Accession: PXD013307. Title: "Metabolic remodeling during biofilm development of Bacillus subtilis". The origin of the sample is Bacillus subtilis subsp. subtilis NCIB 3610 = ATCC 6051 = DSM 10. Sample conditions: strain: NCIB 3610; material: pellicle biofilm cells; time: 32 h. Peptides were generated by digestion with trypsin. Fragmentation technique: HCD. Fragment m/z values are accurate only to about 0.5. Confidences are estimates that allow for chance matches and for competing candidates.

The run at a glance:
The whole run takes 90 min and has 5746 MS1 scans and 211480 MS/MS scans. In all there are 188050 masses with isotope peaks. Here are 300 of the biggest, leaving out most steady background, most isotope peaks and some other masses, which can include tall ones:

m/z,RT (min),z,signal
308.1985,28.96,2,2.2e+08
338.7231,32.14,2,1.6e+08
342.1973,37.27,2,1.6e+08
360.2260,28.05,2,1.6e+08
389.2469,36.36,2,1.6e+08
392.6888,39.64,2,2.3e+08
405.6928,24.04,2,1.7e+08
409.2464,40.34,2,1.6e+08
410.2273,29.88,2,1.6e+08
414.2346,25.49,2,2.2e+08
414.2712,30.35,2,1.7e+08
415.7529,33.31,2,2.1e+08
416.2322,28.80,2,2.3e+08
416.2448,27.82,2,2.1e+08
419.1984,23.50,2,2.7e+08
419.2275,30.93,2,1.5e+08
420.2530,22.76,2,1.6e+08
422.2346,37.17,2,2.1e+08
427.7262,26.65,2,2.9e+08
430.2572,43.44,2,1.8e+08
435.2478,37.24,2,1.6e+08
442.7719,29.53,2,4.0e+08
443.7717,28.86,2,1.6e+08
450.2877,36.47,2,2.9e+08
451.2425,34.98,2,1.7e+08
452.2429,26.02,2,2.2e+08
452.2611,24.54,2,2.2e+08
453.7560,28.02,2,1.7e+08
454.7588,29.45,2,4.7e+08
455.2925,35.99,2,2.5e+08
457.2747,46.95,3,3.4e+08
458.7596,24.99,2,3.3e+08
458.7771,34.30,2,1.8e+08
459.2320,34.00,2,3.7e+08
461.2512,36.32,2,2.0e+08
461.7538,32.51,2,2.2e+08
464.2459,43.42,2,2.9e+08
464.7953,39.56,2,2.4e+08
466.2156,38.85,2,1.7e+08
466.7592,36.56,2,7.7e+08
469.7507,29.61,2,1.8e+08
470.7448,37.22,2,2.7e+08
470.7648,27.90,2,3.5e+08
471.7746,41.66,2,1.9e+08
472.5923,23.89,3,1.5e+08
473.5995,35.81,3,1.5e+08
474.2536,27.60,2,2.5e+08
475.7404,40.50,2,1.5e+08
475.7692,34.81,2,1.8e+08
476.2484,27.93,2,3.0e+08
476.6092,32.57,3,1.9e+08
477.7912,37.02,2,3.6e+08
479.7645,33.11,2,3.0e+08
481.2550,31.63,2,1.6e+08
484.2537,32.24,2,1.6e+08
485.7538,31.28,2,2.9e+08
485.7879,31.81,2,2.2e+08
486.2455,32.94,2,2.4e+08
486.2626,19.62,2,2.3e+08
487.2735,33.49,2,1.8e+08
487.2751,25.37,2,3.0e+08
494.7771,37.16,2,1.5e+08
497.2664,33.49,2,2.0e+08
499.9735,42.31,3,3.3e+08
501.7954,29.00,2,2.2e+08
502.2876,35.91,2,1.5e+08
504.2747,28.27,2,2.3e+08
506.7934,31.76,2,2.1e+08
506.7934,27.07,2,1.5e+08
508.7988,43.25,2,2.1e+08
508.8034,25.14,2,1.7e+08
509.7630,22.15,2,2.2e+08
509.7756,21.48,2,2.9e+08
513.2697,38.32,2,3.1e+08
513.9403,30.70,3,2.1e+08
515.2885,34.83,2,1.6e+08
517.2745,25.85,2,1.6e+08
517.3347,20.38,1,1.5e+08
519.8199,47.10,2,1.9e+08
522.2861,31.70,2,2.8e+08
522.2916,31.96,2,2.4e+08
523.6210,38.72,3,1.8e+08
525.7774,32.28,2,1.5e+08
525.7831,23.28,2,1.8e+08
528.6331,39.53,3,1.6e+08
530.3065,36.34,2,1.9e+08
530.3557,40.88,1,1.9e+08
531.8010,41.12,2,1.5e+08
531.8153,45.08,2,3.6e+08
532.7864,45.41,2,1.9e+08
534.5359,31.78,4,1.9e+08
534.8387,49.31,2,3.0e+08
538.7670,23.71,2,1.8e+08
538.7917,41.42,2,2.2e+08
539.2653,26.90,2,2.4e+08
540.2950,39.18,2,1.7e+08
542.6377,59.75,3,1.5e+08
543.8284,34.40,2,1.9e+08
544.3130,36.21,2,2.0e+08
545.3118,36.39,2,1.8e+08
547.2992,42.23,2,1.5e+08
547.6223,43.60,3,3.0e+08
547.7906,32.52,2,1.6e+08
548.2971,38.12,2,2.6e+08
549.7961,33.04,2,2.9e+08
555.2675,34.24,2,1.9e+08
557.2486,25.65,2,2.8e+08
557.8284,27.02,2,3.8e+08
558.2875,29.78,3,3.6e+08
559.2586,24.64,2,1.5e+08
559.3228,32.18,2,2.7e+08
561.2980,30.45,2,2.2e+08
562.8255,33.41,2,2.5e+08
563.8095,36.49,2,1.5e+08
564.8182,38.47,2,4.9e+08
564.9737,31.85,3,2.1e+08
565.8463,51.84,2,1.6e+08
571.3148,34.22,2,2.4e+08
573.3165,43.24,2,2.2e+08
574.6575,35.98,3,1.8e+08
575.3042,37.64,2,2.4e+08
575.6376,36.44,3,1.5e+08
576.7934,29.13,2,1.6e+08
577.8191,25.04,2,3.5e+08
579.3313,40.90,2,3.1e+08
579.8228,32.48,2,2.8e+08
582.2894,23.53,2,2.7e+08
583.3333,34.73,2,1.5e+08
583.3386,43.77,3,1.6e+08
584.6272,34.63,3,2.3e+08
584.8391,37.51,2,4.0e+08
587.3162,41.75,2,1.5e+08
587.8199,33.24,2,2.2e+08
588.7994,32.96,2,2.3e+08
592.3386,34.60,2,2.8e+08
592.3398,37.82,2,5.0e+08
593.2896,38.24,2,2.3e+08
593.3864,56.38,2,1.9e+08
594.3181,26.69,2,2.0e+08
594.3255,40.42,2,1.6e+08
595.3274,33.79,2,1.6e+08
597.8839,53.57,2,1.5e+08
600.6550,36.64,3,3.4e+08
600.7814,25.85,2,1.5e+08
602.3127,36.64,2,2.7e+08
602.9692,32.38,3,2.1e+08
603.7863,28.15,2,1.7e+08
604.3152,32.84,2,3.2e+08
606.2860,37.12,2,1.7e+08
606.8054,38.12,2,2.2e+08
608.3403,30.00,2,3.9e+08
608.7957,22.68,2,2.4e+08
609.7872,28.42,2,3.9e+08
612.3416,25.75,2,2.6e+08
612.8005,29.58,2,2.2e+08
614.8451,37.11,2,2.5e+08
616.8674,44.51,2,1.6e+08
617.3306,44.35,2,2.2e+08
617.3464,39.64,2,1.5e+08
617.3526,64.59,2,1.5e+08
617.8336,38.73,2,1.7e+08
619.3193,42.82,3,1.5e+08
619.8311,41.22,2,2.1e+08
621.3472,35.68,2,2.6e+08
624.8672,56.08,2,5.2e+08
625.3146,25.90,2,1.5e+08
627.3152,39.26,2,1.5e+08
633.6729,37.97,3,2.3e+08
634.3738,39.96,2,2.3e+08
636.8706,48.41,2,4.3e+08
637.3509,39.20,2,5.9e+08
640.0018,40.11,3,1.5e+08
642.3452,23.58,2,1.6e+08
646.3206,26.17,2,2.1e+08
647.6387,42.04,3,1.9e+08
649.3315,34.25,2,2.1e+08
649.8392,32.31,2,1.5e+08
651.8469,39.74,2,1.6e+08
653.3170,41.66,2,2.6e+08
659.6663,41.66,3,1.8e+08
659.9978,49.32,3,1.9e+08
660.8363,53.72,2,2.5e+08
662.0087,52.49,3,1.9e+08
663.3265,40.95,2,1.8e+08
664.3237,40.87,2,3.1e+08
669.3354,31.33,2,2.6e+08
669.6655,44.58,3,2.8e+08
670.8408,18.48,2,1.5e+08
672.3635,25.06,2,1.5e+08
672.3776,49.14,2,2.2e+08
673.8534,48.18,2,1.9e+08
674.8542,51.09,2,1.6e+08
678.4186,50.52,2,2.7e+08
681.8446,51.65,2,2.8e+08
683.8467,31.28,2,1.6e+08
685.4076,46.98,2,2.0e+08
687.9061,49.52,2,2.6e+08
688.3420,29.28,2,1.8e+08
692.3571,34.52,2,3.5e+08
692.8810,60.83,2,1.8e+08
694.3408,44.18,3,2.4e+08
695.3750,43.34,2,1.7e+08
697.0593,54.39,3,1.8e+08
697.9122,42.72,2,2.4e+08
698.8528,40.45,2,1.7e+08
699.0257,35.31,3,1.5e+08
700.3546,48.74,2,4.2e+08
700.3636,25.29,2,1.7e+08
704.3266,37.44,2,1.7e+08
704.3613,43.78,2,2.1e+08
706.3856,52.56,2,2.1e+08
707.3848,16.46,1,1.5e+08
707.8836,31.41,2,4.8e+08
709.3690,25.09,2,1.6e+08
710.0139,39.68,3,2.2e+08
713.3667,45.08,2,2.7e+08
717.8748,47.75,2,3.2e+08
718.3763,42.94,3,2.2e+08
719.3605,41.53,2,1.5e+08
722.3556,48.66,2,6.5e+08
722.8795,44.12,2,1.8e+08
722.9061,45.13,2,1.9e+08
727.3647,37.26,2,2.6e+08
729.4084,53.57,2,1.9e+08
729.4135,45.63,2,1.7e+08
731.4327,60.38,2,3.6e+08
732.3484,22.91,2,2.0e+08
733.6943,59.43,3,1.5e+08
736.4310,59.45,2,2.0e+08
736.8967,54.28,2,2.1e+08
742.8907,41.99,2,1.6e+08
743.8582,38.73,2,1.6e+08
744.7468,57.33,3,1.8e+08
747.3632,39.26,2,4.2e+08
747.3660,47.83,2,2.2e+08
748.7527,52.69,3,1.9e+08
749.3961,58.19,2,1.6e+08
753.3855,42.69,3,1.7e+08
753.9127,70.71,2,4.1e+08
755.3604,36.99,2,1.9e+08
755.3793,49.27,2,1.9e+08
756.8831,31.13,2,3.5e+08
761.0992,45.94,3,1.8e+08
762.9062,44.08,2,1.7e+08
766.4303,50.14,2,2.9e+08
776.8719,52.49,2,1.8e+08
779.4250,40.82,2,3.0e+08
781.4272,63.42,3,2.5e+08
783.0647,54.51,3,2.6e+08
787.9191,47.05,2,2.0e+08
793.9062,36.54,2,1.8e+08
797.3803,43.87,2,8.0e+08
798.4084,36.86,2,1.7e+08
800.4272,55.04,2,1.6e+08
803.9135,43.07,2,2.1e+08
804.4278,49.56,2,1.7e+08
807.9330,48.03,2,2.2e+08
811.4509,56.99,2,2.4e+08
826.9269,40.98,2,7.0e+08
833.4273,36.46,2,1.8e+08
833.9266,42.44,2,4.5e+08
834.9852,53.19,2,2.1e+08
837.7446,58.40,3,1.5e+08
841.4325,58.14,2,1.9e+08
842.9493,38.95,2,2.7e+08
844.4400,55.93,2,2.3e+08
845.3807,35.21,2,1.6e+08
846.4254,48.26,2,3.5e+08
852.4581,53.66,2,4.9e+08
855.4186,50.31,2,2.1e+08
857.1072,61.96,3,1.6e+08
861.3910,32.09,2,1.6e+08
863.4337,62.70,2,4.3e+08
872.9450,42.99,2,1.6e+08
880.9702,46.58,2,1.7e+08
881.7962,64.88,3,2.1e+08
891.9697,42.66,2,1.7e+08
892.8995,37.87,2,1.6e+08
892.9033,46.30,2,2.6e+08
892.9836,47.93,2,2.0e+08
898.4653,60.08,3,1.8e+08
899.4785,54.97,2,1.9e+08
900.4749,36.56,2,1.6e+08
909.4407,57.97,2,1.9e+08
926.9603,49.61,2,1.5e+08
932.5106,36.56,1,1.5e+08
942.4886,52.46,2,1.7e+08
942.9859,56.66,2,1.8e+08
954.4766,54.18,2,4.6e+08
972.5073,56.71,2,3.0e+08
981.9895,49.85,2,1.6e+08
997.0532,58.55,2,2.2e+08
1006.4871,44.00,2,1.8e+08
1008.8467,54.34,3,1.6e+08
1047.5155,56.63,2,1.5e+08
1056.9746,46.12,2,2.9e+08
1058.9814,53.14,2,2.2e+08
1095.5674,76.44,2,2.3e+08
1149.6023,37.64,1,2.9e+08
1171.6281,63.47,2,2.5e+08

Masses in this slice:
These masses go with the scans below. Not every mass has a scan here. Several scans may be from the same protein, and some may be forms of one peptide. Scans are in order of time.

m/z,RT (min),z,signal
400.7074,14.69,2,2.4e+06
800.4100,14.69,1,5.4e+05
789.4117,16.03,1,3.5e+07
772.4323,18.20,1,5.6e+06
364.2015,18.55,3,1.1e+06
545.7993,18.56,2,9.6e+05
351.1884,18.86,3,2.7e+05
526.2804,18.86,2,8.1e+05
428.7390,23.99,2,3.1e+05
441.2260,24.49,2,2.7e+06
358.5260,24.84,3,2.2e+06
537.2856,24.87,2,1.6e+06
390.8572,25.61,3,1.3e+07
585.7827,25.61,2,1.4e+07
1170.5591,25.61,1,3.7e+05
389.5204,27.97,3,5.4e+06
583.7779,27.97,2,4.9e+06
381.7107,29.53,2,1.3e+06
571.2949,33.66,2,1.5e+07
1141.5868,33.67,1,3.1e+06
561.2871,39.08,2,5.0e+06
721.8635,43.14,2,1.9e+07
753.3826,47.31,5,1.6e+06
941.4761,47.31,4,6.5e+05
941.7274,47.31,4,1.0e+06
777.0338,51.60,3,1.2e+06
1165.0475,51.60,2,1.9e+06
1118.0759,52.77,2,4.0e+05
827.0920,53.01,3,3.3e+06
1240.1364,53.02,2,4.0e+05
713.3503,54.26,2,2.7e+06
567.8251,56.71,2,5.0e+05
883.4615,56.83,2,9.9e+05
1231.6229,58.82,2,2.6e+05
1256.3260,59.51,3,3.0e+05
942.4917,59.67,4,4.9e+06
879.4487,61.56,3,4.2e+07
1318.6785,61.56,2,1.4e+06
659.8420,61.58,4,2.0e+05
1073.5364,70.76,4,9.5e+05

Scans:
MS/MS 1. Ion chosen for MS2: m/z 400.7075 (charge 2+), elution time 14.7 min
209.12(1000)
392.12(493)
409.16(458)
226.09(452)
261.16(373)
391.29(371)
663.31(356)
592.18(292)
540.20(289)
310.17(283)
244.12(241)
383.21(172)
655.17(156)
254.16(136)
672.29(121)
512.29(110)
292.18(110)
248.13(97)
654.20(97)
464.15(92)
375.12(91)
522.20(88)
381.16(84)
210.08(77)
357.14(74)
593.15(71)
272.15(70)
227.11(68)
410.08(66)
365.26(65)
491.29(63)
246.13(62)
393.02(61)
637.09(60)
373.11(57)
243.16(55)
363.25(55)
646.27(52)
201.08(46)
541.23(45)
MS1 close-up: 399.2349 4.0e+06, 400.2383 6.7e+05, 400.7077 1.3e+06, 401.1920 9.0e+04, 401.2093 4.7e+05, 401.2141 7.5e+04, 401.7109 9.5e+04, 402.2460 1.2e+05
Marked peaks: 209.12 b2, 243.16 y2-H2O, 244.12 y2-NH3, 246.13 y4++, 261.16 y2, 292.18 b3-H2O, 310.17 b3, 375.12 y3-NH3, 381.16 a4, 409.16 b4, 410.08 b4 iso1, 491.29 y4, 522.20 b5-H2O, 540.20 b5, 541.23 b5 iso1, 592.18 y5, 593.15 y5 iso1, 637.09 b6-NH3, 646.27 y6-NH3, 654.20 b6, 663.31 y6
Putative IDs:
* HATVMNK (confidence 99%)
Source protein: Aldose 1-epimerase (galM, P39840)

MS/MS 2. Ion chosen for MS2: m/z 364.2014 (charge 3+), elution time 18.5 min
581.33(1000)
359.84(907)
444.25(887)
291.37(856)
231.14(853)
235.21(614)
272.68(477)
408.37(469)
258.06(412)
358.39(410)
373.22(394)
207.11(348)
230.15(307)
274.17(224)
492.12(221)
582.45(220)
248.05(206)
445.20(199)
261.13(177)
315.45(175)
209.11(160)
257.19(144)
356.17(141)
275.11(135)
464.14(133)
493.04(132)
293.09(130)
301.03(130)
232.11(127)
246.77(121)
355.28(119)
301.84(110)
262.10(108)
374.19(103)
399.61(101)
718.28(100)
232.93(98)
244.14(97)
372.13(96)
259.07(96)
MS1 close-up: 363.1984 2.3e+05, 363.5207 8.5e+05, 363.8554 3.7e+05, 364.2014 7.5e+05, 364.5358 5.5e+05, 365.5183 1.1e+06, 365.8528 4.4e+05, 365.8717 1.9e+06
Marked peaks: 246.77 b4-H2O++, 248.05 a2, 257.19 y2-NH3, 258.06 b2-H2O, 272.68 y7+++, 274.17 y2, 291.37 y5++, 355.28 y3-H2O, 356.17 b3-NH3 or y3-NH3, 358.39 p-H2O+++, 359.84 y6++ or b6++, 373.22 y3 or b3, 408.37 y7++, 444.25 y4, 445.20 y4 iso1, 581.33 y5, 582.45 y5 iso1, 718.28 b6
Putative IDs:
* QFPHHAVVR (confidence 99%)
Source protein: Aldose 1-epimerase (galM, P39840)

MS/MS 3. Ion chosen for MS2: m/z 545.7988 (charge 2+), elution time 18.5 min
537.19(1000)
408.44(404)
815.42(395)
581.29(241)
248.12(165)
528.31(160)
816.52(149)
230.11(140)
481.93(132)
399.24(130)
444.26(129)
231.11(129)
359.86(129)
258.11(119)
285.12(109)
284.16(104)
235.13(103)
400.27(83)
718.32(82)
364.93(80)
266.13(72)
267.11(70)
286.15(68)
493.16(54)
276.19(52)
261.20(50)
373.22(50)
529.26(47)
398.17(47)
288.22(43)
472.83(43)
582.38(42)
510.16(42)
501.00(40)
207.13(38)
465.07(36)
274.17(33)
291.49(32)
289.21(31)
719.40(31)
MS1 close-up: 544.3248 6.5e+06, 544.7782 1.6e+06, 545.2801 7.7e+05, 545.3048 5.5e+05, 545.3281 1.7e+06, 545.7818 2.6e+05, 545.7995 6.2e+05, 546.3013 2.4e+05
The same neutral mass as scan 2, at another charge and at about the same time. The peaks in common include that scan's y2, y4, y5 and y7++.
Marked peaks: 248.12 a2, 258.11 b2-H2O, 274.17 y2, 276.19 b2, 359.86 y6++ or b6++, 408.44 y7++, 444.26 y4, 481.93 y8++, 493.16 b4-NH3, 510.16 b4, 537.19 p-H2O++, 581.29 y5, 582.38 y5 iso1, 718.32 b6 or y6, 815.42 y7, 816.52 y7 iso1
Putative IDs:
* QFPHHAVVR (confidence 99%)
Source protein: Aldose 1-epimerase (galM, P39840)

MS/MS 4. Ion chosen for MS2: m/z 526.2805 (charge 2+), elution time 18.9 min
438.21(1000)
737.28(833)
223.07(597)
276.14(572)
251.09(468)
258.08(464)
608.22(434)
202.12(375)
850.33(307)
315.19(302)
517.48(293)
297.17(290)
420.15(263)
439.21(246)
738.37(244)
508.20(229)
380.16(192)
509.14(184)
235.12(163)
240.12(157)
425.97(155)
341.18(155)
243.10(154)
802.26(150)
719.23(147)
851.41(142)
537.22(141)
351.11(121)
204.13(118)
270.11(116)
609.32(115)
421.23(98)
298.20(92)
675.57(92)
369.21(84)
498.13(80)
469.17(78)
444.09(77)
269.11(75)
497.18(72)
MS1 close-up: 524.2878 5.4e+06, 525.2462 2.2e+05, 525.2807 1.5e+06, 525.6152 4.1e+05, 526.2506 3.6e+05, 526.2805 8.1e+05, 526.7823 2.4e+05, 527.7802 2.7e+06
Marked peaks: 202.12 b2, 204.13 y2, 269.11 y5++, 297.17 b3-H2O, 315.19 b3, 341.18 y3, 369.21 y7++, 420.15 y4-H2O, 421.23 y4-H2O iso1, 425.97 y8++ or b4-H2O, 438.21 y4, 439.21 y4 iso1, 444.09 b4, 469.17 y9++, 497.18 b5-H2O, 498.13 b5-NH3, 517.48 p-H2O++, 537.22 y5, 608.22 y6, 609.32 y6 iso1, 737.28 y7, 738.37 y7 iso1, 850.33 y8, 851.41 y8 iso1
Putative IDs:
* NSIEAVPHGK (confidence 99%)
Source protein: Sporulation kinase B (kinB, Q08430)

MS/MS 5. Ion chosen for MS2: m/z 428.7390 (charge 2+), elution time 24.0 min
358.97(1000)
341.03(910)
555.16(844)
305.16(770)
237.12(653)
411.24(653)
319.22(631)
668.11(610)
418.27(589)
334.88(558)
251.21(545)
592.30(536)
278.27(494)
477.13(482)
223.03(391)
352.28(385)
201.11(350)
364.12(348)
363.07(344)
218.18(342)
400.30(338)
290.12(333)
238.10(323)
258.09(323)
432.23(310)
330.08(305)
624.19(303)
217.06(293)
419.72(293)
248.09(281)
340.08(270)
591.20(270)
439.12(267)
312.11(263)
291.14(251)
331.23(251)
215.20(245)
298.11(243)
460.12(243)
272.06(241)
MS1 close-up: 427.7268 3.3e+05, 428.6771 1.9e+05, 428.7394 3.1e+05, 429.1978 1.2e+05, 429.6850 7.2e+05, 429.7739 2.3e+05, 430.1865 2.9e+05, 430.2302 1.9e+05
Marked peaks: 218.18 y2, 278.27 y5++, 305.16 y3, 334.88 y6++, 400.30 y7++, 418.27 y4, 419.72 p-H2O++, 439.12 b4, 555.16 y5
Putative IDs:
* GMIHISAK (confidence 99%)
Source protein: Sporulation kinase B (kinB, Q08430)

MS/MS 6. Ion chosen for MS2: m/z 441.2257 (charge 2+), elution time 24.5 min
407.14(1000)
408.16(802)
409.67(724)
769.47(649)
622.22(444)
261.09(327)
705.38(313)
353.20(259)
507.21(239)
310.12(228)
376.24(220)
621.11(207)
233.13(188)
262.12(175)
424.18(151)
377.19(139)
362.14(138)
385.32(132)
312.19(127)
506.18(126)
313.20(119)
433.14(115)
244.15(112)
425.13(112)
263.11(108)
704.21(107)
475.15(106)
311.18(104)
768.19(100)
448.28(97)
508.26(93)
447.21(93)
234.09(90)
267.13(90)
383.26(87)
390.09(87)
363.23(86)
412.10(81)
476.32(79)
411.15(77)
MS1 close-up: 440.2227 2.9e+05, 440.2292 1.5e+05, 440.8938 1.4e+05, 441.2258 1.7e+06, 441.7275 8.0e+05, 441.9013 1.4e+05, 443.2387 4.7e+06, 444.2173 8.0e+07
Marked peaks: 233.13 a2, 261.09 b2, 310.12 y2, 407.14 y3, 447.21 a4, 475.15 b4, 506.18 y4, 768.19 y6
Putative IDs:
* LM(ox)DVPYK (confidence 99%)
Source protein: Aldose 1-epimerase (galM, P39840)

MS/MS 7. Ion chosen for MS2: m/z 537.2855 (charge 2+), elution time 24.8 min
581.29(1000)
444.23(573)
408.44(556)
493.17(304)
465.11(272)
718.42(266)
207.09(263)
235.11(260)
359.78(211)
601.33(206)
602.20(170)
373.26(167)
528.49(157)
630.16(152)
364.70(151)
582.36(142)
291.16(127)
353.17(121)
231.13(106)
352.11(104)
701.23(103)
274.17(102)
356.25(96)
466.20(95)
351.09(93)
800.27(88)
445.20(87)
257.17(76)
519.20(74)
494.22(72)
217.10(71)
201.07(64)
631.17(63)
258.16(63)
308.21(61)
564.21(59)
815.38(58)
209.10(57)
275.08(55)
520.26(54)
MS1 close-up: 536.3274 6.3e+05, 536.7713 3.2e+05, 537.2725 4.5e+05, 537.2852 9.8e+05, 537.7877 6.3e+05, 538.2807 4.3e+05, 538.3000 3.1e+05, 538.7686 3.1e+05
Relative to scan 2, the neutral mass is about 17.03 Da lighter. Recurring here: that scan's y2, y4, y5, y5++ and y7++. Moved by the same mass: that scan's b6 to 701.23.
Marked peaks: 231.13 a2, 257.17 y2-NH3, 274.17 y2, 291.16 y5++, 356.25 b3 or y3-NH3, 359.78 y6++, 373.26 y3, 408.44 y7++, 444.23 y4, 445.20 y4 iso1, 493.17 b4, 494.22 b4 iso1, 528.49 p-H2O++, 564.21 y5-NH3, 581.29 y5, 582.36 y5 iso1, 630.16 b5, 631.17 b5 iso1, 701.23 b6, 718.42 y6, 800.27 b7, 815.38 y7
Putative IDs:
* (pyro)-QFPHHAVVR (confidence 99%)
Source protein: Aldose 1-epimerase (galM, P39840)

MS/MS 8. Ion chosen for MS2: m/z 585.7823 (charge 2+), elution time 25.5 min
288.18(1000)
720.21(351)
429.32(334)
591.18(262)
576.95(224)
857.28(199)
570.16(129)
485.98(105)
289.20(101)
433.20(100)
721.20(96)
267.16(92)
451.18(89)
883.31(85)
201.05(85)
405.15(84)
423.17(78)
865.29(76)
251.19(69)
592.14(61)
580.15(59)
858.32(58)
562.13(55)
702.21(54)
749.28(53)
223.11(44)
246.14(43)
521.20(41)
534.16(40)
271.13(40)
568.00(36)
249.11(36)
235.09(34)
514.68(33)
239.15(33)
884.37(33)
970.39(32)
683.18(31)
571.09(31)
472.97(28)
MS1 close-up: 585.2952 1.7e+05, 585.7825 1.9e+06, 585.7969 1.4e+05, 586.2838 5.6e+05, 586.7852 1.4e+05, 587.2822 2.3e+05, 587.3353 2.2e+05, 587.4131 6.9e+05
Marked peaks: 201.05 b2, 271.13 y2-NH3, 288.18 y2, 423.17 a4, 429.32 y7++, 433.20 b4-H2O, 451.18 b4, 485.98 y8++, 521.20 y9++, 534.16 y4, 562.13 b5-H2O, 576.95 p-H2O++, 580.15 b5, 591.18 y5, 592.14 y5 iso1, 702.21 y6-H2O, 720.21 y6, 721.20 y6 iso1, 857.28 y7, 858.32 y7 iso1, 865.29 b8-H2O, 883.31 b8, 884.37 b8 iso1, 970.39 y8
Putative IDs:
* EALHEGMDLR (confidence 99%)
Source protein: Aldose 1-epimerase (galM, P39840)

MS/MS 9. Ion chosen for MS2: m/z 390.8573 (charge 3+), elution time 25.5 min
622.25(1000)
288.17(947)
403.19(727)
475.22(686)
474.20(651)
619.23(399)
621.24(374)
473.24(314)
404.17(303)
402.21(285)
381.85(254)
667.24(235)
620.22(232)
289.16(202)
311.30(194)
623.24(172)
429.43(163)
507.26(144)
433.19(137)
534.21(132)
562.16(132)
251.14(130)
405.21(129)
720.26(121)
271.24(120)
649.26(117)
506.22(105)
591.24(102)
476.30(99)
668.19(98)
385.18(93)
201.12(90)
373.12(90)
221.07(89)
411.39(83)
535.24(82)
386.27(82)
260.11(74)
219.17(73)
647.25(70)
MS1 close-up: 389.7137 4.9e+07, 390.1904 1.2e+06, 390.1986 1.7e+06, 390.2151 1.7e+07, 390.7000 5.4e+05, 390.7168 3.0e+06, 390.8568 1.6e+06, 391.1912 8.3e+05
Same neutral mass as scan 8, in a different charge state and at about the same time. Recurring here: scan 8's b2, y2, y4, y5, y6 and y7++.
Marked peaks: 201.12 b2, 288.17 y2, 403.19 y3, 429.43 y7++, 433.19 b4-H2O or b8-H2O++, 534.21 y4, 591.24 y5, 720.26 y6
Putative IDs:
* EALHEGMDLR (confidence 99%)
Source protein: Aldose 1-epimerase (galM, P39840)

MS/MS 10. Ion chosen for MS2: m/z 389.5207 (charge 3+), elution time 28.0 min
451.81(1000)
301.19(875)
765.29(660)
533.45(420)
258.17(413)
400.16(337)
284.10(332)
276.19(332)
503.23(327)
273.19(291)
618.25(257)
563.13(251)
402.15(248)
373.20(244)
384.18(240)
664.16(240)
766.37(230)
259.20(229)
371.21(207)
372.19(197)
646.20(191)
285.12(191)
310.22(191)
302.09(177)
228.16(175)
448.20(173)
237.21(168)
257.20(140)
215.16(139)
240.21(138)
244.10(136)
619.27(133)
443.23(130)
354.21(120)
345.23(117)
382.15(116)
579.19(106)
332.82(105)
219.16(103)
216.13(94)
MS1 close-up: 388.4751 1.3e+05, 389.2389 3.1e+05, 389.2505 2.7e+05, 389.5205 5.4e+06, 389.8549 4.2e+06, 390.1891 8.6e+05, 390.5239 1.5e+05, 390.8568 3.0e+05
Marked peaks: 276.19 y2, 332.82 b5++, 402.15 b3, 451.81 y7++, 503.23 y4, 533.45 y8++, 618.25 y5, 619.27 y5 iso1, 646.20 b5-H2O, 664.16 b5, 765.29 y6, 766.37 y6 iso1
Putative IDs:
* TYHFDINEK (confidence 99%)
Source protein: Aldose 1-epimerase (galM, P39840)

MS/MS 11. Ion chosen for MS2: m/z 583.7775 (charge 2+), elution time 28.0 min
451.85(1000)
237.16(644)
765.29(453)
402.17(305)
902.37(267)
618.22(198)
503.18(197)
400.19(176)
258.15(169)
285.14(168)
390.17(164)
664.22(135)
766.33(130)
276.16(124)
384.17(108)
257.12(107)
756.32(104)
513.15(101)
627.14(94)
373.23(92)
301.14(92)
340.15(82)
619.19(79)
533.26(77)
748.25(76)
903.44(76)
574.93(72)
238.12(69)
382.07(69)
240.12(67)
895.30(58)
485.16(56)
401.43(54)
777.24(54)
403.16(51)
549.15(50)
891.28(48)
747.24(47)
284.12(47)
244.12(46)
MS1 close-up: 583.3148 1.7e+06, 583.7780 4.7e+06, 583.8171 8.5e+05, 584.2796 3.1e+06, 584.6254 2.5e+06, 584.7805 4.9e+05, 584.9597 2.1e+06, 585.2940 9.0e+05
The same neutral mass as scan 10, in a different charge state and at about the same time. Recurring here: that scan's b3, b5, y2, y4, y5, y6, y7++ and y8++.
Marked peaks: 237.16 a2, 258.15 y2-H2O, 276.16 y2, 384.17 b3-H2O, 390.17 y3, 402.17 b3, 403.16 b3 iso1, 451.85 y7++, 485.16 y4-H2O, 503.18 y4, 533.26 y8++, 549.15 b4, 574.93 p-H2O++, 618.22 y5, 619.19 y5 iso1, 664.22 b5, 747.24 y6-H2O, 748.25 y6-NH3, 765.29 y6, 766.33 y6 iso1, 777.24 b6, 891.28 b7, 902.37 y7, 903.44 y7 iso1
Putative IDs:
* TYHFDINEK (confidence 99%)
Source protein: Aldose 1-epimerase (galM, P39840)

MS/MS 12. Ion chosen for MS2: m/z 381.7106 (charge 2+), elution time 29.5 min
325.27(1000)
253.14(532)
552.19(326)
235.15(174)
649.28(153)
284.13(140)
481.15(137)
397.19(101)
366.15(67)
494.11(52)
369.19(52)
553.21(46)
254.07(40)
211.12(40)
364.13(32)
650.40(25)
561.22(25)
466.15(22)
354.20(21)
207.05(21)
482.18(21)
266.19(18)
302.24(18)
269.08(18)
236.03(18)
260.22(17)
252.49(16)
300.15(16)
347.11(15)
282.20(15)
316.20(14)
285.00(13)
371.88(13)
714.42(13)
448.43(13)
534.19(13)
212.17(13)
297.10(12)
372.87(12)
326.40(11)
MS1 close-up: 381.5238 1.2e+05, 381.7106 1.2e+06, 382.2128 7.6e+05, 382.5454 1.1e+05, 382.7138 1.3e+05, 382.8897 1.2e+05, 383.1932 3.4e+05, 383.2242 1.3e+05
Marked peaks: 211.12 b2, 235.15 y2-H2O, 253.14 y2, 325.27 y6++, 366.15 y3, 369.19 a4, 397.19 b4, 481.15 y4, 482.18 y4 iso1, 552.19 y5, 553.21 y5 iso1, 649.28 y6, 650.40 y6 iso1
Putative IDs:
* LPADLPH (confidence 99%)
Source protein: Sporulation kinase B (kinB, Q08430)

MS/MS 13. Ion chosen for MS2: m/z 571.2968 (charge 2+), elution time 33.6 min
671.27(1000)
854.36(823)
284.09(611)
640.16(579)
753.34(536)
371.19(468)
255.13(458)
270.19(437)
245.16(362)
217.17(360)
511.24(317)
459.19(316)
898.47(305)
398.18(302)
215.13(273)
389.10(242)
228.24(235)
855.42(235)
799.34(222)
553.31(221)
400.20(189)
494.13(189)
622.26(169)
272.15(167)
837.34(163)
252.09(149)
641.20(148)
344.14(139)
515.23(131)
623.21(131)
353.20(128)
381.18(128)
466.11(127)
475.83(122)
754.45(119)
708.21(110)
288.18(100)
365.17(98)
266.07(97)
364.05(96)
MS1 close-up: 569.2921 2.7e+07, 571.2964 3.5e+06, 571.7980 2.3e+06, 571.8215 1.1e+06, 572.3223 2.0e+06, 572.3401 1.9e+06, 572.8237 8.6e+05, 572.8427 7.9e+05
Marked peaks: 266.07 y2-H2O, 270.19 b3-H2O, 284.09 y2, 288.18 b3, 371.19 b4-H2O, 381.18 y3-NH3, 389.10 b4, 398.18 y3, 494.13 y4-NH3, 511.24 y4, 622.26 y5-H2O, 640.16 y5, 641.20 y5 iso1, 753.34 y6, 754.45 y6 iso1, 837.34 y7-NH3, 854.36 y7, 855.42 y7 iso1
Putative IDs:
* SSITIELNHQ (confidence 99%)
Source protein: Aldose 1-epimerase (galM, P39840)

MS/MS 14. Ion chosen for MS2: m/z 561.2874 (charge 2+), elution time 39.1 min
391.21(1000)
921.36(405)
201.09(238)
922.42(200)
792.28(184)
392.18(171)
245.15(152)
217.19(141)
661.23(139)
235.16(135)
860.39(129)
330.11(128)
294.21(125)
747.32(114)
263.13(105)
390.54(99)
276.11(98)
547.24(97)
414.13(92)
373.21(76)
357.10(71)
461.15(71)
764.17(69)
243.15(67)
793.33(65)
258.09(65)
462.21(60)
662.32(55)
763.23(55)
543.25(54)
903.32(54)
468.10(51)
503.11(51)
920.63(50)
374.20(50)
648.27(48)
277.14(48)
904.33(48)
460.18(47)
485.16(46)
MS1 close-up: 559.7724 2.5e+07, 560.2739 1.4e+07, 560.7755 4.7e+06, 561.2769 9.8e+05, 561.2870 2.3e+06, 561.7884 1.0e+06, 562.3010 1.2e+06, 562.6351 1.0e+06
Marked peaks: 201.09 b2, 276.11 y2-H2O, 294.21 y2, 330.11 b3, 373.21 y3-H2O, 391.21 y3, 392.18 y3 iso1, 461.15 b4, 547.24 y5, 661.23 y6, 662.32 y6 iso1, 792.28 y7, 793.33 y7 iso1, 903.32 y8-H2O, 921.36 y8, 922.42 y8 iso1
Putative IDs:
* SIEMNGVPFK (confidence 99%)
Source protein: Uncharacterized ABC transporter permease YvrN (yvrN, P46324)

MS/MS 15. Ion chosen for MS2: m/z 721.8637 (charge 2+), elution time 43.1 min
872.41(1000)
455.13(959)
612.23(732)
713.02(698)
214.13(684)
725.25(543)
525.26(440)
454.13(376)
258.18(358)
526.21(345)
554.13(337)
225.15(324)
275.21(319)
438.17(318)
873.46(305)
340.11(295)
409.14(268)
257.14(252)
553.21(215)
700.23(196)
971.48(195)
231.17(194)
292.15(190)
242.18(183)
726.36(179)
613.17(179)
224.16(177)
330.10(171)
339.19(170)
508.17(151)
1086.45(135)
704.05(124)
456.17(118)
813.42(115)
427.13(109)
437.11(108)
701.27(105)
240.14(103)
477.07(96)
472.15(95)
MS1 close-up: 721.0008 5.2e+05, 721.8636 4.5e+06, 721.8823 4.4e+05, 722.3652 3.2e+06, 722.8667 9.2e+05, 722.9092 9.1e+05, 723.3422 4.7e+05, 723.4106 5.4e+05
Marked peaks: 214.13 a2, 224.16 b2-H2O, 225.15 b2-NH3, 242.18 b2, 257.14 y2-H2O, 275.21 y2, 339.19 b3-H2O, 340.11 b3-NH3, 438.17 y3, 454.13 b4-H2O, 455.13 b4-NH3, 456.17 b4-NH3 iso1, 472.15 b4, 508.17 y4-NH3, 525.26 y4, 553.21 b5-H2O, 554.13 b5-NH3, 612.23 y5, 613.17 y5 iso1, 700.23 b6-H2O, 713.02 p-H2O++, 725.25 y6, 726.36 y6 iso1, 813.42 b7-H2O, 872.41 y7, 873.46 y7 iso1, 971.48 y8, 1086.45 y9
Putative IDs:
* QLDDVFLSSYQK (confidence 99%)
Source protein: Aldose 1-epimerase (galM, P39840)

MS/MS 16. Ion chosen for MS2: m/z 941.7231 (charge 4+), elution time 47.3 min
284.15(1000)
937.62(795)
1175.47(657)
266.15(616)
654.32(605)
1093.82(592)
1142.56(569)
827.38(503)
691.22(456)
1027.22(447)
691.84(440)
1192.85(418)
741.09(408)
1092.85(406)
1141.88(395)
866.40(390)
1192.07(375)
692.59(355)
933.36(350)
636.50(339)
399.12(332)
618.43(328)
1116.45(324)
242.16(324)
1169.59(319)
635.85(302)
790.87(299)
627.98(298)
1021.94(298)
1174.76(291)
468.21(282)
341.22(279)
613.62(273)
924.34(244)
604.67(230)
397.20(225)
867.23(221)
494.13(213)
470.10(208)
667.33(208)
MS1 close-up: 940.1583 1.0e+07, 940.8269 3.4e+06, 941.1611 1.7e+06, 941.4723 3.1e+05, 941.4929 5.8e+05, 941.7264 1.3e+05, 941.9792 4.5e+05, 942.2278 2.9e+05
Marked peaks: 242.16 b2, 266.15 y2-H2O, 284.15 y2, 397.20 y3, 468.21 y4, 654.32 y6, 691.22 b12++, 741.09 b13++, 790.87 b14++, 866.40 y8, 867.23 y8 iso1, 1021.94 y27+++, 1116.45 b10, 1142.56 y20++, 1192.07 y21++
Putative IDs:
* KLTENDLNSTHQVVMIN(deam)EAVRDELFPDGEALHK (confidence 35%)
* KLTENDLN(deam)STHQVVMINEAVRDELFPDGEALHK (confidence 15%)
* KLTEN(deam)DLNSTHQVVMINEAVRDELFPDGEALHK (confidence 15%)
* KLTENDLNSTHQ(deam)VVMINEAVRDELFPDGEALHK (confidence 5%)
Too few site-determining ions to place the modification firmly.
Source protein: Uncharacterized ABC transporter permease YvrN (yvrN, P46324), if the peptide is right

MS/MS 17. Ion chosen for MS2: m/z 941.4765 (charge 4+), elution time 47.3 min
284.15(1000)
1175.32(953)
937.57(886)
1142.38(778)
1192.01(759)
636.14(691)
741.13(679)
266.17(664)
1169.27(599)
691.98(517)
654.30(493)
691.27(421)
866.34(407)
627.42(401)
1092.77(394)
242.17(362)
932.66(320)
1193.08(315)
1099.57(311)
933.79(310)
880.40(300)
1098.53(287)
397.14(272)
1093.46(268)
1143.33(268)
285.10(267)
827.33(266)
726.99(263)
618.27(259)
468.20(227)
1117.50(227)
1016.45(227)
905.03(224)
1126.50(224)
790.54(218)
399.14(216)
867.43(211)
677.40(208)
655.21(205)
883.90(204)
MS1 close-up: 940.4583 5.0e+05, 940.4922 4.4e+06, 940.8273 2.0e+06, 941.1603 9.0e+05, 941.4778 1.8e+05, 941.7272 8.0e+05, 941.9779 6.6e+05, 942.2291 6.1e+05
Marked peaks: 242.17 b2, 266.17 y2-H2O, 284.15 y2, 397.14 y3, 468.20 y4, 618.27 b11-H2O++, 627.42 b11++, 654.30 y6, 655.21 y6 iso1, 691.27 b12++, 741.13 b13++, 790.54 b14++, 866.34 y8, 867.43 y8 iso1, 1092.77 y19++, 1098.53 b10-H2O, 1126.50 y10, 1142.38 y20++, 1192.01 y21++
Putative IDs:
* KLTENDLNSTHQVVMINEAVRDELFPDGEALHK (confidence 90%)
Source protein: Uncharacterized ABC transporter permease YvrN (yvrN, P46324)

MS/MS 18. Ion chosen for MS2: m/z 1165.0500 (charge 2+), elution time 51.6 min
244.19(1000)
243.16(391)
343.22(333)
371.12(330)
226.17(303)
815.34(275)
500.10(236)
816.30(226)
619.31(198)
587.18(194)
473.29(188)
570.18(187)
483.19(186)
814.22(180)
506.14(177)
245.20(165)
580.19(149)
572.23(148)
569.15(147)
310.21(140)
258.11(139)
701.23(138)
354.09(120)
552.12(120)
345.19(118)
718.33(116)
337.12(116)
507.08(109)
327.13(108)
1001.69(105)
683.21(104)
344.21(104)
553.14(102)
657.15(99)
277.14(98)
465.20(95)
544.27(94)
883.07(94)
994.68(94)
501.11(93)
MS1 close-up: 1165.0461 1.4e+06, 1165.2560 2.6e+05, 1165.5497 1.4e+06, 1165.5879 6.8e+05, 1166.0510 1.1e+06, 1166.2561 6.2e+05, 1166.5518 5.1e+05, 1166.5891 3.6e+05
Marked peaks: 226.17 y2-H2O or b2-NH3, 243.16 b2, 244.19 y2, 343.22 y3 or a3, 354.09 b3-NH3, 371.12 b3, 483.19 b4-NH3, 500.10 b4, 501.11 b4 iso1, 506.14 y4, 569.15 b5-H2O, 570.18 b5-NH3, 587.18 b5, 619.31 y5, 701.23 b6-NH3, 718.33 y6 or b6, 815.34 y7
Putative IDs:
* NQQESMFEGDYANPVLYVPK (confidence 99%)
Source protein: Uncharacterized ABC transporter permease YvrN (yvrN, P46324)

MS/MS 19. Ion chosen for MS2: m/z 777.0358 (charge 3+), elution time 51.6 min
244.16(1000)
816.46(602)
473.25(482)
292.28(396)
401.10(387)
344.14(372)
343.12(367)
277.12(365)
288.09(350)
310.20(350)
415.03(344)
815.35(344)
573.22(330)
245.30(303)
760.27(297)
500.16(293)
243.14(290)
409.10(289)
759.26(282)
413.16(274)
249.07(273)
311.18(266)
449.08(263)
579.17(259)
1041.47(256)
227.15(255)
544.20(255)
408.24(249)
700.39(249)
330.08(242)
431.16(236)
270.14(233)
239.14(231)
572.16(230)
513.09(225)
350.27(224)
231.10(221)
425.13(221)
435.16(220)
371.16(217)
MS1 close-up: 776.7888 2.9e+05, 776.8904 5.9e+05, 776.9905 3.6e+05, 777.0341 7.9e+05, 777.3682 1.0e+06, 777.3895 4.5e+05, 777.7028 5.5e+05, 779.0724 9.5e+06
Same neutral mass as scan 18, at another charge and at about the same time. The peaks in common include scan 18's b2, b3, b4, y2 and y7.
Marked peaks: 227.15 y2-NH3, 243.14 b2, 244.16 y2, 310.20 y5++, 343.12 y3 or a3, 371.16 b3, 408.24 y7++, 500.16 b4, 815.35 y7
Putative IDs:
* NQQESMFEGDYANPVLYVPK (confidence 90%)
Source protein: Uncharacterized ABC transporter permease YvrN (yvrN, P46324)

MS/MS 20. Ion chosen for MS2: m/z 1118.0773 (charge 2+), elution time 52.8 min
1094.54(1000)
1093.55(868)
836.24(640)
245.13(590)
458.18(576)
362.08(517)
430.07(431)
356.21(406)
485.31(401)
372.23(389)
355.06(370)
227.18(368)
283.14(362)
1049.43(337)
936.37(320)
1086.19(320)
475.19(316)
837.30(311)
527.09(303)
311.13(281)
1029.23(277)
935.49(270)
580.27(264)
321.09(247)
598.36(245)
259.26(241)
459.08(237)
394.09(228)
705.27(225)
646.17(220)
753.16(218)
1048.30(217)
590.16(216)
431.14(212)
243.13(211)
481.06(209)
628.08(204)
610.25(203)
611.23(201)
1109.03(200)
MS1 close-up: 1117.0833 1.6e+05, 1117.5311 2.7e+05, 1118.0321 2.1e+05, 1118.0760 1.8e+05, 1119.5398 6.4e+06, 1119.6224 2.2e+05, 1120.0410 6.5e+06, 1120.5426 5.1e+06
Marked peaks: none made
Putative IDs: not identified

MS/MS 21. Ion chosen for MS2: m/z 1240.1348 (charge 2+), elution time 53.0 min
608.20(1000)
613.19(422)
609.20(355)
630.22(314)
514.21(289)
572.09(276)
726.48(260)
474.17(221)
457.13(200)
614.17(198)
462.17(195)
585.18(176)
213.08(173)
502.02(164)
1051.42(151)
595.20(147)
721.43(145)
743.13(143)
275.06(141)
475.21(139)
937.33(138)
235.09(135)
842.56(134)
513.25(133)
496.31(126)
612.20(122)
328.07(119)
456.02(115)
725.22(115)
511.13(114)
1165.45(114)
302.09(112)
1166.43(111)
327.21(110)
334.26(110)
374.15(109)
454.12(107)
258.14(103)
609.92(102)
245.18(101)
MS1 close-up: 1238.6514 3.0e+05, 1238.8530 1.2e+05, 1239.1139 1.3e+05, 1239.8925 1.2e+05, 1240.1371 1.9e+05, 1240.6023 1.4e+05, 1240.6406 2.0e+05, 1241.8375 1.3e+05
Marked peaks: 213.08 b2-NH3, 258.14 y2-NH3, 275.06 y2, 327.21 b3-H2O, 328.07 b3-NH3, 374.15 y3, 456.02 b4-H2O, 457.13 b4-NH3, 474.17 b4, 511.13 y4, 513.25 b5-H2O, 514.21 b5-NH3, 608.20 y5, 609.20 y5 iso1, 612.20 b6-H2O, 613.19 b6-NH3, 614.17 b6-NH3 iso1, 630.22 b6, 721.43 y6, 725.22 b7-H2O, 743.13 b7, 842.56 b8, 937.33 y8, 1165.45 y10
Putative IDs:
* QTDEGVIVETEIDLSELPHVQK (confidence 99%)
Source protein: Aldose 1-epimerase (galM, P39840)

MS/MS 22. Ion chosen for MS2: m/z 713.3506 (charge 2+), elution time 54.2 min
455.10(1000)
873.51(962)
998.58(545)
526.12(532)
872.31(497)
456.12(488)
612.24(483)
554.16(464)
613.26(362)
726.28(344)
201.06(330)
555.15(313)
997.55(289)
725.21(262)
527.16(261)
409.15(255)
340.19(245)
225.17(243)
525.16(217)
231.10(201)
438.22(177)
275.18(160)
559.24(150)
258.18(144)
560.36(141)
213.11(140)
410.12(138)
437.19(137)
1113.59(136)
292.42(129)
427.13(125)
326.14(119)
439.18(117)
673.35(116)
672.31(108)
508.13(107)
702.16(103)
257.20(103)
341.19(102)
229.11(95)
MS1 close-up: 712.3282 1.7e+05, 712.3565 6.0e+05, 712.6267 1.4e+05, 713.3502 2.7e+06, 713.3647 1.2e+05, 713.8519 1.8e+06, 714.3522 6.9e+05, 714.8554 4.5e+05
Compared with scan 15, the neutral mass is about 17.03 Da lighter. Recurring here: scan 15's y2, y3, y4, y5, y6 and y7. Shifted by that mass: that scan's b2 to 225.17, b4 to 455.10.
Marked peaks: 225.17 b2, 257.20 y2-H2O, 258.18 y2-NH3, 275.18 y2, 340.19 b3, 427.13 a4, 437.19 b4-H2O, 438.22 y3, 455.10 b4, 508.13 y4-NH3, 525.16 y4, 526.12 a5, 554.16 b5, 612.24 y5, 725.21 y6, 872.31 y7
Putative IDs:
* (pyro)-QLDDVFLSSYQK (confidence 99%)
Source protein: Aldose 1-epimerase (galM, P39840)

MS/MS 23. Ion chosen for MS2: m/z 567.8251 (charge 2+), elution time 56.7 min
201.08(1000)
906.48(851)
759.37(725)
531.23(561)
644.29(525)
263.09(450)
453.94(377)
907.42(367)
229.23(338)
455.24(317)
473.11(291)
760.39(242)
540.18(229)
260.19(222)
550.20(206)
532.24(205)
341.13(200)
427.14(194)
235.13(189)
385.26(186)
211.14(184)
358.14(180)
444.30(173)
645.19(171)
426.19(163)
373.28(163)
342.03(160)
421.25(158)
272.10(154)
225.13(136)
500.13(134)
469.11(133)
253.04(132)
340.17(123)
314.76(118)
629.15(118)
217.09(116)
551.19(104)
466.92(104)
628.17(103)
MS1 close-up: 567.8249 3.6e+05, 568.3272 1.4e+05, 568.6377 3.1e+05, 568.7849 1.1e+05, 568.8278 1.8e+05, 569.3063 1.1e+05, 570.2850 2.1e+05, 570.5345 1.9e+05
Marked peaks: 201.08 a2, 211.14 b2-H2O, 229.23 b2, 260.19 y2, 358.14 b3-H2O, 373.28 y3, 426.19 y4-H2O, 444.30 y4, 453.94 y8++, 473.11 b4-H2O, 531.23 y5, 532.24 y5 iso1, 644.29 y6, 645.19 y6 iso1, 759.37 y7, 760.39 y7 iso1, 906.48 y8, 907.42 y8 iso1
Putative IDs:
* EVFDLSALIK (confidence 99%)
Source protein: Sporulation kinase B (kinB, Q08430)

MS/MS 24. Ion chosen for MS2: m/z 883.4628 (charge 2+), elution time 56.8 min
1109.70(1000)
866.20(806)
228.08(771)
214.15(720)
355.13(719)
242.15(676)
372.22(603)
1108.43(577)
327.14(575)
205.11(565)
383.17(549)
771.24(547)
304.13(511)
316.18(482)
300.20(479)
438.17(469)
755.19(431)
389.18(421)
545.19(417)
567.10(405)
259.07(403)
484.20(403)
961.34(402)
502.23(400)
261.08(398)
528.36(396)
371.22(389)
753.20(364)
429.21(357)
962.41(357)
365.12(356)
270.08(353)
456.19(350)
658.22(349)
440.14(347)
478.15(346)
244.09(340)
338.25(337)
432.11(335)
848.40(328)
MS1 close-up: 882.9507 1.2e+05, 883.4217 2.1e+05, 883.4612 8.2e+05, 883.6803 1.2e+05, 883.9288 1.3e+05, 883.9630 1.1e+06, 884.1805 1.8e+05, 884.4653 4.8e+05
Marked peaks: 205.11 b2, 261.08 y2, 304.13 b3, 389.18 y3, 432.11 b4, 484.20 y4-H2O, 502.23 y4, 545.19 b5, 658.22 b6, 961.34 y8, 1108.43 y9
Putative IDs:
* GFVQLLFNDETLQNK (confidence 99%)
Source protein: Sporulation kinase B (kinB, Q08430)

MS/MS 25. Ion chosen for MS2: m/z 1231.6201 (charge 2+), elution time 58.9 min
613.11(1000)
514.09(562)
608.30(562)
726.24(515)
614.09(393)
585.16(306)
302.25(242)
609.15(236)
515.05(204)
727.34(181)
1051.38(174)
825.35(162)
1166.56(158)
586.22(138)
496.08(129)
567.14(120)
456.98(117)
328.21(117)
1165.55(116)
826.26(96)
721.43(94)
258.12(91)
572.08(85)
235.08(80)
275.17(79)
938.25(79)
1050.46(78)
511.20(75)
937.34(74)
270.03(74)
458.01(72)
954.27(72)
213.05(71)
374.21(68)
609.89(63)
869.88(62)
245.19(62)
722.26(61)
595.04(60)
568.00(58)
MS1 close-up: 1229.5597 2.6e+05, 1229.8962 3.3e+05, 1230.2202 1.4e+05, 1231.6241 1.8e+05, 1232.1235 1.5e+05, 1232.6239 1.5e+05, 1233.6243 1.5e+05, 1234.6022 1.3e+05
Compared with scan 21, this peptide measures about 17.03 Da lighter. The peaks in common include that scan's y2, y3, y4, y5, y6 and y10. Moved by the same mass: scan 21's b4 to 456.98, b6 to 613.11, b7 to 726.24, b8 to 825.35.
Marked peaks: 213.05 b2, 258.12 y2-NH3, 275.17 y2, 328.21 b3, 374.21 y3, 456.98 b4, 496.08 b5-H2O, 511.20 y4, 514.09 b5, 515.05 b5 iso1, 585.16 a6, 595.04 b6-H2O, 608.30 y5, 609.15 y5 iso1, 613.11 b6, 614.09 b6 iso1, 721.43 y6, 726.24 b7, 727.34 b7 iso1, 825.35 b8, 826.26 b8 iso1, 937.34 b9-NH3, 954.27 b9, 1050.46 y9, 1165.55 y10, 1166.56 b11-H2O
Putative IDs:
* (pyro)-QTDEGVIVETEIDLSELPHVQK (confidence 99%)
Source protein: Aldose 1-epimerase (galM, P39840)

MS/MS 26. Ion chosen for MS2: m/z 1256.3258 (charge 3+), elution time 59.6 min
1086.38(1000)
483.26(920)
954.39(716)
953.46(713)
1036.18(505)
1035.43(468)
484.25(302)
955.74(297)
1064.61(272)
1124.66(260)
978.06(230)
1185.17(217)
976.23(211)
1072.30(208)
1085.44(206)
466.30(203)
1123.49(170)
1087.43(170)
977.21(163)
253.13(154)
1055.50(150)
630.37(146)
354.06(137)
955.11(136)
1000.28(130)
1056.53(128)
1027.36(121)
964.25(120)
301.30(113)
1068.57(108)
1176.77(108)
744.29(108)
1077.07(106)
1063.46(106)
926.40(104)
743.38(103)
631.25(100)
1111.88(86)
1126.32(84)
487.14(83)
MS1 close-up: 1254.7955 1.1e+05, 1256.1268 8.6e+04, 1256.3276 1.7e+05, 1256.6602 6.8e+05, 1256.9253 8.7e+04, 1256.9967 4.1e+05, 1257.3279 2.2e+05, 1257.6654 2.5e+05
Marked peaks: 483.26 y4, 484.25 y4 iso1, 630.37 y5, 743.38 y6, 926.40 b8, 953.46 y8, 976.23 y17++, 1035.43 b18++, 1055.50 b9, 1056.53 b9 iso1, 1085.44 b19++, 1123.49 y10
Putative IDs:
* TTNVQLLREPETAESFHDTPTLYGIPILFPPNR (confidence 90%)
Source protein: Aldose 1-epimerase (galM, P39840)

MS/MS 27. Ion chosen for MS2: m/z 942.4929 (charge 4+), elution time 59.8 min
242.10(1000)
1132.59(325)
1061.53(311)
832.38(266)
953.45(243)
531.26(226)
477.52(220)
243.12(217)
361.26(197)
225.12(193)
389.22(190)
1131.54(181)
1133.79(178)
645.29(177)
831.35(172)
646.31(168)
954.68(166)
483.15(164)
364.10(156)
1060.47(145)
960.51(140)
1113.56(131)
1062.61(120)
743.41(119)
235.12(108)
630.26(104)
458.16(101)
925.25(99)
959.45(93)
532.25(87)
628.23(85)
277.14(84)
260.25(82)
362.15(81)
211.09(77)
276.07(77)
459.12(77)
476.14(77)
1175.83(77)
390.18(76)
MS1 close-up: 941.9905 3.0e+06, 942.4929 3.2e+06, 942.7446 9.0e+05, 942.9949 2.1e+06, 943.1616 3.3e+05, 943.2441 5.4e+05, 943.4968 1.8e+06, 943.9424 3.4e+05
Same neutral mass as scan 26, at another charge and at about the same time. The peaks in common include scan 26's y4, y5, y6 and y8.
Marked peaks: 242.10 y4++, 477.52 y8++, 483.15 y4, 630.26 y5, 743.41 y6, 953.45 y8
Putative IDs:
* TTNVQLLREPETAESFHDTPTLYGIPILFPPNR (confidence 60%)
Source protein: Aldose 1-epimerase (galM, P39840), if the peptide is right

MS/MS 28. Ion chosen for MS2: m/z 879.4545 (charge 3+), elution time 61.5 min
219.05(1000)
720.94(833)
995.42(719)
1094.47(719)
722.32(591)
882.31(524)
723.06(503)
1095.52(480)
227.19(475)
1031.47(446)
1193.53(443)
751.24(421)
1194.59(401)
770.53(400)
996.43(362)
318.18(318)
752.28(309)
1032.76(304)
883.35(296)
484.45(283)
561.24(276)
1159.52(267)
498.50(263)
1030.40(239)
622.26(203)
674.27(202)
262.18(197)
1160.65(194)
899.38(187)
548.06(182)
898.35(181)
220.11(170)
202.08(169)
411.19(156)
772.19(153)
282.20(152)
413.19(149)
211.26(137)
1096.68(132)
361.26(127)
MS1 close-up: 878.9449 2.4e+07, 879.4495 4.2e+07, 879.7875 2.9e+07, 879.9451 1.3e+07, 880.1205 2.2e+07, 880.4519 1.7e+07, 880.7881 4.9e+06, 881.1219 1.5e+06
Marked peaks: 262.18 y2, 361.26 y3, 498.50 b9++, 548.06 b10++, 561.24 y5, 622.26 b6, 674.27 y6 or y12++, 722.32 y13++, 751.24 b7, 772.19 y14++, 882.31 b8, 883.35 b8 iso1, 995.42 b9, 996.43 b9 iso1, 1031.47 y10, 1094.47 b10, 1095.52 b10 iso1, 1193.53 b11, 1194.59 b11 iso1
Putative IDs:
* AGNEHLEMIVVPEWGSNVISLVDK (confidence 90%)
Source protein: Aldose 1-epimerase (galM, P39840)

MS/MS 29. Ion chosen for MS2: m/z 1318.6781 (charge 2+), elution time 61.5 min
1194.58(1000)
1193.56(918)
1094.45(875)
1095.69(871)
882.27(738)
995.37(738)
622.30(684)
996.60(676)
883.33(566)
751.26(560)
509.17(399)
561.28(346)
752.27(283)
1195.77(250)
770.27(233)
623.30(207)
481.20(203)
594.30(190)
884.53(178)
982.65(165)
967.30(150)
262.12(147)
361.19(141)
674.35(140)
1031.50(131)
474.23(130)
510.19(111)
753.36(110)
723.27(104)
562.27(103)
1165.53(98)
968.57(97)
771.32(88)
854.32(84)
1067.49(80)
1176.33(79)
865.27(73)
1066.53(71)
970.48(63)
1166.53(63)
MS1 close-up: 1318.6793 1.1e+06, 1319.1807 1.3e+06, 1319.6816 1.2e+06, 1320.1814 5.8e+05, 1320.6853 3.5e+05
Same neutral mass as scan 28, in a different charge state and at about the same time. Recurring here: scan 28's b8, b9, b10, b11, y2, y3, y5 and y10.
Marked peaks: 262.12 y2, 361.19 y3, 474.23 y4, 481.20 a5, 509.17 b5, 510.19 b5 iso1, 561.28 y5, 562.27 y5 iso1, 594.30 a6, 622.30 b6, 623.30 b6 iso1, 674.35 y6, 723.27 a7, 751.26 b7, 752.27 b7 iso1, 854.32 a8, 865.27 b8-NH3, 882.27 b8, 995.37 b9, 1031.50 y10, 1066.53 a10, 1094.45 b10, 1165.53 a11, 1176.33 b11-NH3, 1193.56 b11
Putative IDs:
* AGNEHLEMIVVPEWGSNVISLVDK (confidence 99%)
Source protein: Aldose 1-epimerase (galM, P39840)

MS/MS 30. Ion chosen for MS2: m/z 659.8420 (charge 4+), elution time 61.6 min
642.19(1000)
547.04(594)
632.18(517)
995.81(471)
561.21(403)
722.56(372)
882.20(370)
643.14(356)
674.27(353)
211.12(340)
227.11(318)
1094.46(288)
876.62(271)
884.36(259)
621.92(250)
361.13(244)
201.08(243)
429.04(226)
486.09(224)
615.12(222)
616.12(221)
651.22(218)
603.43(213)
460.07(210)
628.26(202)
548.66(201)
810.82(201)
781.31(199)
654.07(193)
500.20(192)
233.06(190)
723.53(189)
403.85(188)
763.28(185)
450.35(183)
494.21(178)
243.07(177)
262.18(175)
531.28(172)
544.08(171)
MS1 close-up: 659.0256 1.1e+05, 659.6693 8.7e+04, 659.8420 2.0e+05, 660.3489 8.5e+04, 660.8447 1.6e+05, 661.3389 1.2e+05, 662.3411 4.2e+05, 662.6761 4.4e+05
The same neutral mass as scan 29, in a different charge state and at about the same time. Recurring here: scan 29's b8, b10, y2, y3, y5 and y6.
Marked peaks: 243.07 b3, 262.18 y2, 361.13 y3, 561.21 y5, 674.27 y6, 722.56 y13++, 763.28 y14-NH3++ or y14-H2O++, 882.20 b8, 1094.46 b10
Putative IDs:
* AGNEHLEMIVVPEWGSNVISLVDK (confidence 90%)
Source protein: Aldose 1-epimerase (galM, P39840)

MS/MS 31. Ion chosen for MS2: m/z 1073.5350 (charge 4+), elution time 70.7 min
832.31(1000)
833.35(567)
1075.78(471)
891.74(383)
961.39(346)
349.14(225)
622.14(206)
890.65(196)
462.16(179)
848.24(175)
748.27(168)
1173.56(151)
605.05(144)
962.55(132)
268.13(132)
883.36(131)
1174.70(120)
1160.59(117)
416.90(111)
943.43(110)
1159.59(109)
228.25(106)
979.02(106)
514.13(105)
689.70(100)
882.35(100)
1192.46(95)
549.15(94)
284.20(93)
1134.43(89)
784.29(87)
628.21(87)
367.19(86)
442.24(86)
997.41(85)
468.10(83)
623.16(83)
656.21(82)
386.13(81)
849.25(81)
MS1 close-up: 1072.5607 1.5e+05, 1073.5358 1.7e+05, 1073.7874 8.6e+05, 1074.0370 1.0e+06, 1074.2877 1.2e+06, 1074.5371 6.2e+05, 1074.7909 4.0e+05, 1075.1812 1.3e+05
Marked peaks: 349.14 b3, 416.90 y8++, 462.16 b4, 549.15 y5, 622.14 b5, 623.16 b5 iso1, 832.31 y8, 833.35 y8 iso1, 848.24 b7, 849.25 b7 iso1, 943.43 y9-H2O, 961.39 y9, 962.55 y9 iso1, 979.02 y19++, 1173.56 y11, 1174.70 y11 iso1, 1192.46 b10-NH3
Putative IDs:
* QGYLC(cam)PEPYTWVTNAVNLDLPSSLTGLQVLEPGEETTAK (confidence 60%)
Source protein: Aldose 1-epimerase (galM, P39840), if the peptide is right

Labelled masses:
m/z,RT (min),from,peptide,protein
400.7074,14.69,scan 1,HATVMNK,galM
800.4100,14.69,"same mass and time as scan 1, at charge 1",HATVMNK,galM
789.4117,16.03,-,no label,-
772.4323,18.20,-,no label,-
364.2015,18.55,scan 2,QFPHHAVVR,galM
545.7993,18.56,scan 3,QFPHHAVVR,galM
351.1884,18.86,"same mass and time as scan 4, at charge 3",NSIEAVPHGK,kinB
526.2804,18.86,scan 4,NSIEAVPHGK,kinB
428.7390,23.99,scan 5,GMIHISAK,kinB
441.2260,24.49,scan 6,LM(ox)DVPYK,galM
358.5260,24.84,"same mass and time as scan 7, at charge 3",(pyro)-QFPHHAVVR,galM
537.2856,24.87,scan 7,(pyro)-QFPHHAVVR,galM
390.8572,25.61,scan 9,EALHEGMDLR,galM
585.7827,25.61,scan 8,EALHEGMDLR,galM
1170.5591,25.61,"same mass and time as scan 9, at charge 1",EALHEGMDLR,galM
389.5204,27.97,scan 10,TYHFDINEK,galM
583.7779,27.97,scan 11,TYHFDINEK,galM
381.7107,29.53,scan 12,LPADLPH,kinB
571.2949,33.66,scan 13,SSITIELNHQ,galM
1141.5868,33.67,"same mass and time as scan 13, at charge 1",SSITIELNHQ,galM
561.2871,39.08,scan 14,SIEMNGVPFK,yvrN
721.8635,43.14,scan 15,QLDDVFLSSYQK,galM
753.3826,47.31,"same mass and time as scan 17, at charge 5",KLTENDLNSTHQVVMINEAVRDELFPDGEALHK,yvrN
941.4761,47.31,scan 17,KLTENDLNSTHQVVMINEAVRDELFPDGEALHK,yvrN
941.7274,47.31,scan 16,KLTENDLNSTHQVVMIN(deam)EAVRDELFPDGEALHK (only a guess),"yvrN, if the peptide is right"
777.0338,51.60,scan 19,NQQESMFEGDYANPVLYVPK,yvrN
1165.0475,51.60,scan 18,NQQESMFEGDYANPVLYVPK,yvrN
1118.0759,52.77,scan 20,no label,-
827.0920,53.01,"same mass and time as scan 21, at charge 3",QTDEGVIVETEIDLSELPHVQK,galM
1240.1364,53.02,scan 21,QTDEGVIVETEIDLSELPHVQK,galM
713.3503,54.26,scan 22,(pyro)-QLDDVFLSSYQK,galM
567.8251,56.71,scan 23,EVFDLSALIK,kinB
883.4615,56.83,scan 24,GFVQLLFNDETLQNK,kinB
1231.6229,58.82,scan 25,(pyro)-QTDEGVIVETEIDLSELPHVQK,galM
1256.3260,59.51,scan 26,TTNVQLLREPETAESFHDTPTLYGIPILFPPNR,galM
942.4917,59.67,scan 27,TTNVQLLREPETAESFHDTPTLYGIPILFPPNR (uncertain),"galM, if the peptide is right"
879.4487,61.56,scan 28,AGNEHLEMIVVPEWGSNVISLVDK,galM
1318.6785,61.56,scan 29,AGNEHLEMIVVPEWGSNVISLVDK,galM
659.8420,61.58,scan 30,AGNEHLEMIVVPEWGSNVISLVDK,galM
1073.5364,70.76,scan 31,QGYLC(cam)PEPYTWVTNAVNLDLPSSLTGLQVLEPGEETTAK (uncertain),"galM, if the peptide is right"

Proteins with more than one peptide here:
- Scans 1, 2, 3, 6, 7, 8, 9, 10, 11, 13, 15, 21, 22, 25, 26, 28, 29 and 30: 10 peptides of Aldose 1-epimerase (galM, P39840). These scans cover residues 18-74, 86-94, 116-146, 159-165, 209-225, 228-239 and 316-325 of its 325 residues. Scans 27 and 31 may belong here too.
- Scans 4, 5, 12, 23 and 24: 5 peptides of Sporulation kinase B (kinB, Q08430). These scans cover residues 232-246, 281-290, 334-351 and 422-428 of its 428 residues.
- Scans 14, 17, 18 and 19: 3 peptides of Uncharacterized ABC transporter permease YvrN (yvrN, P46324). These scans cover residues 144-186 and 195-214 of its 409 residues. Scan 16 may belong here too.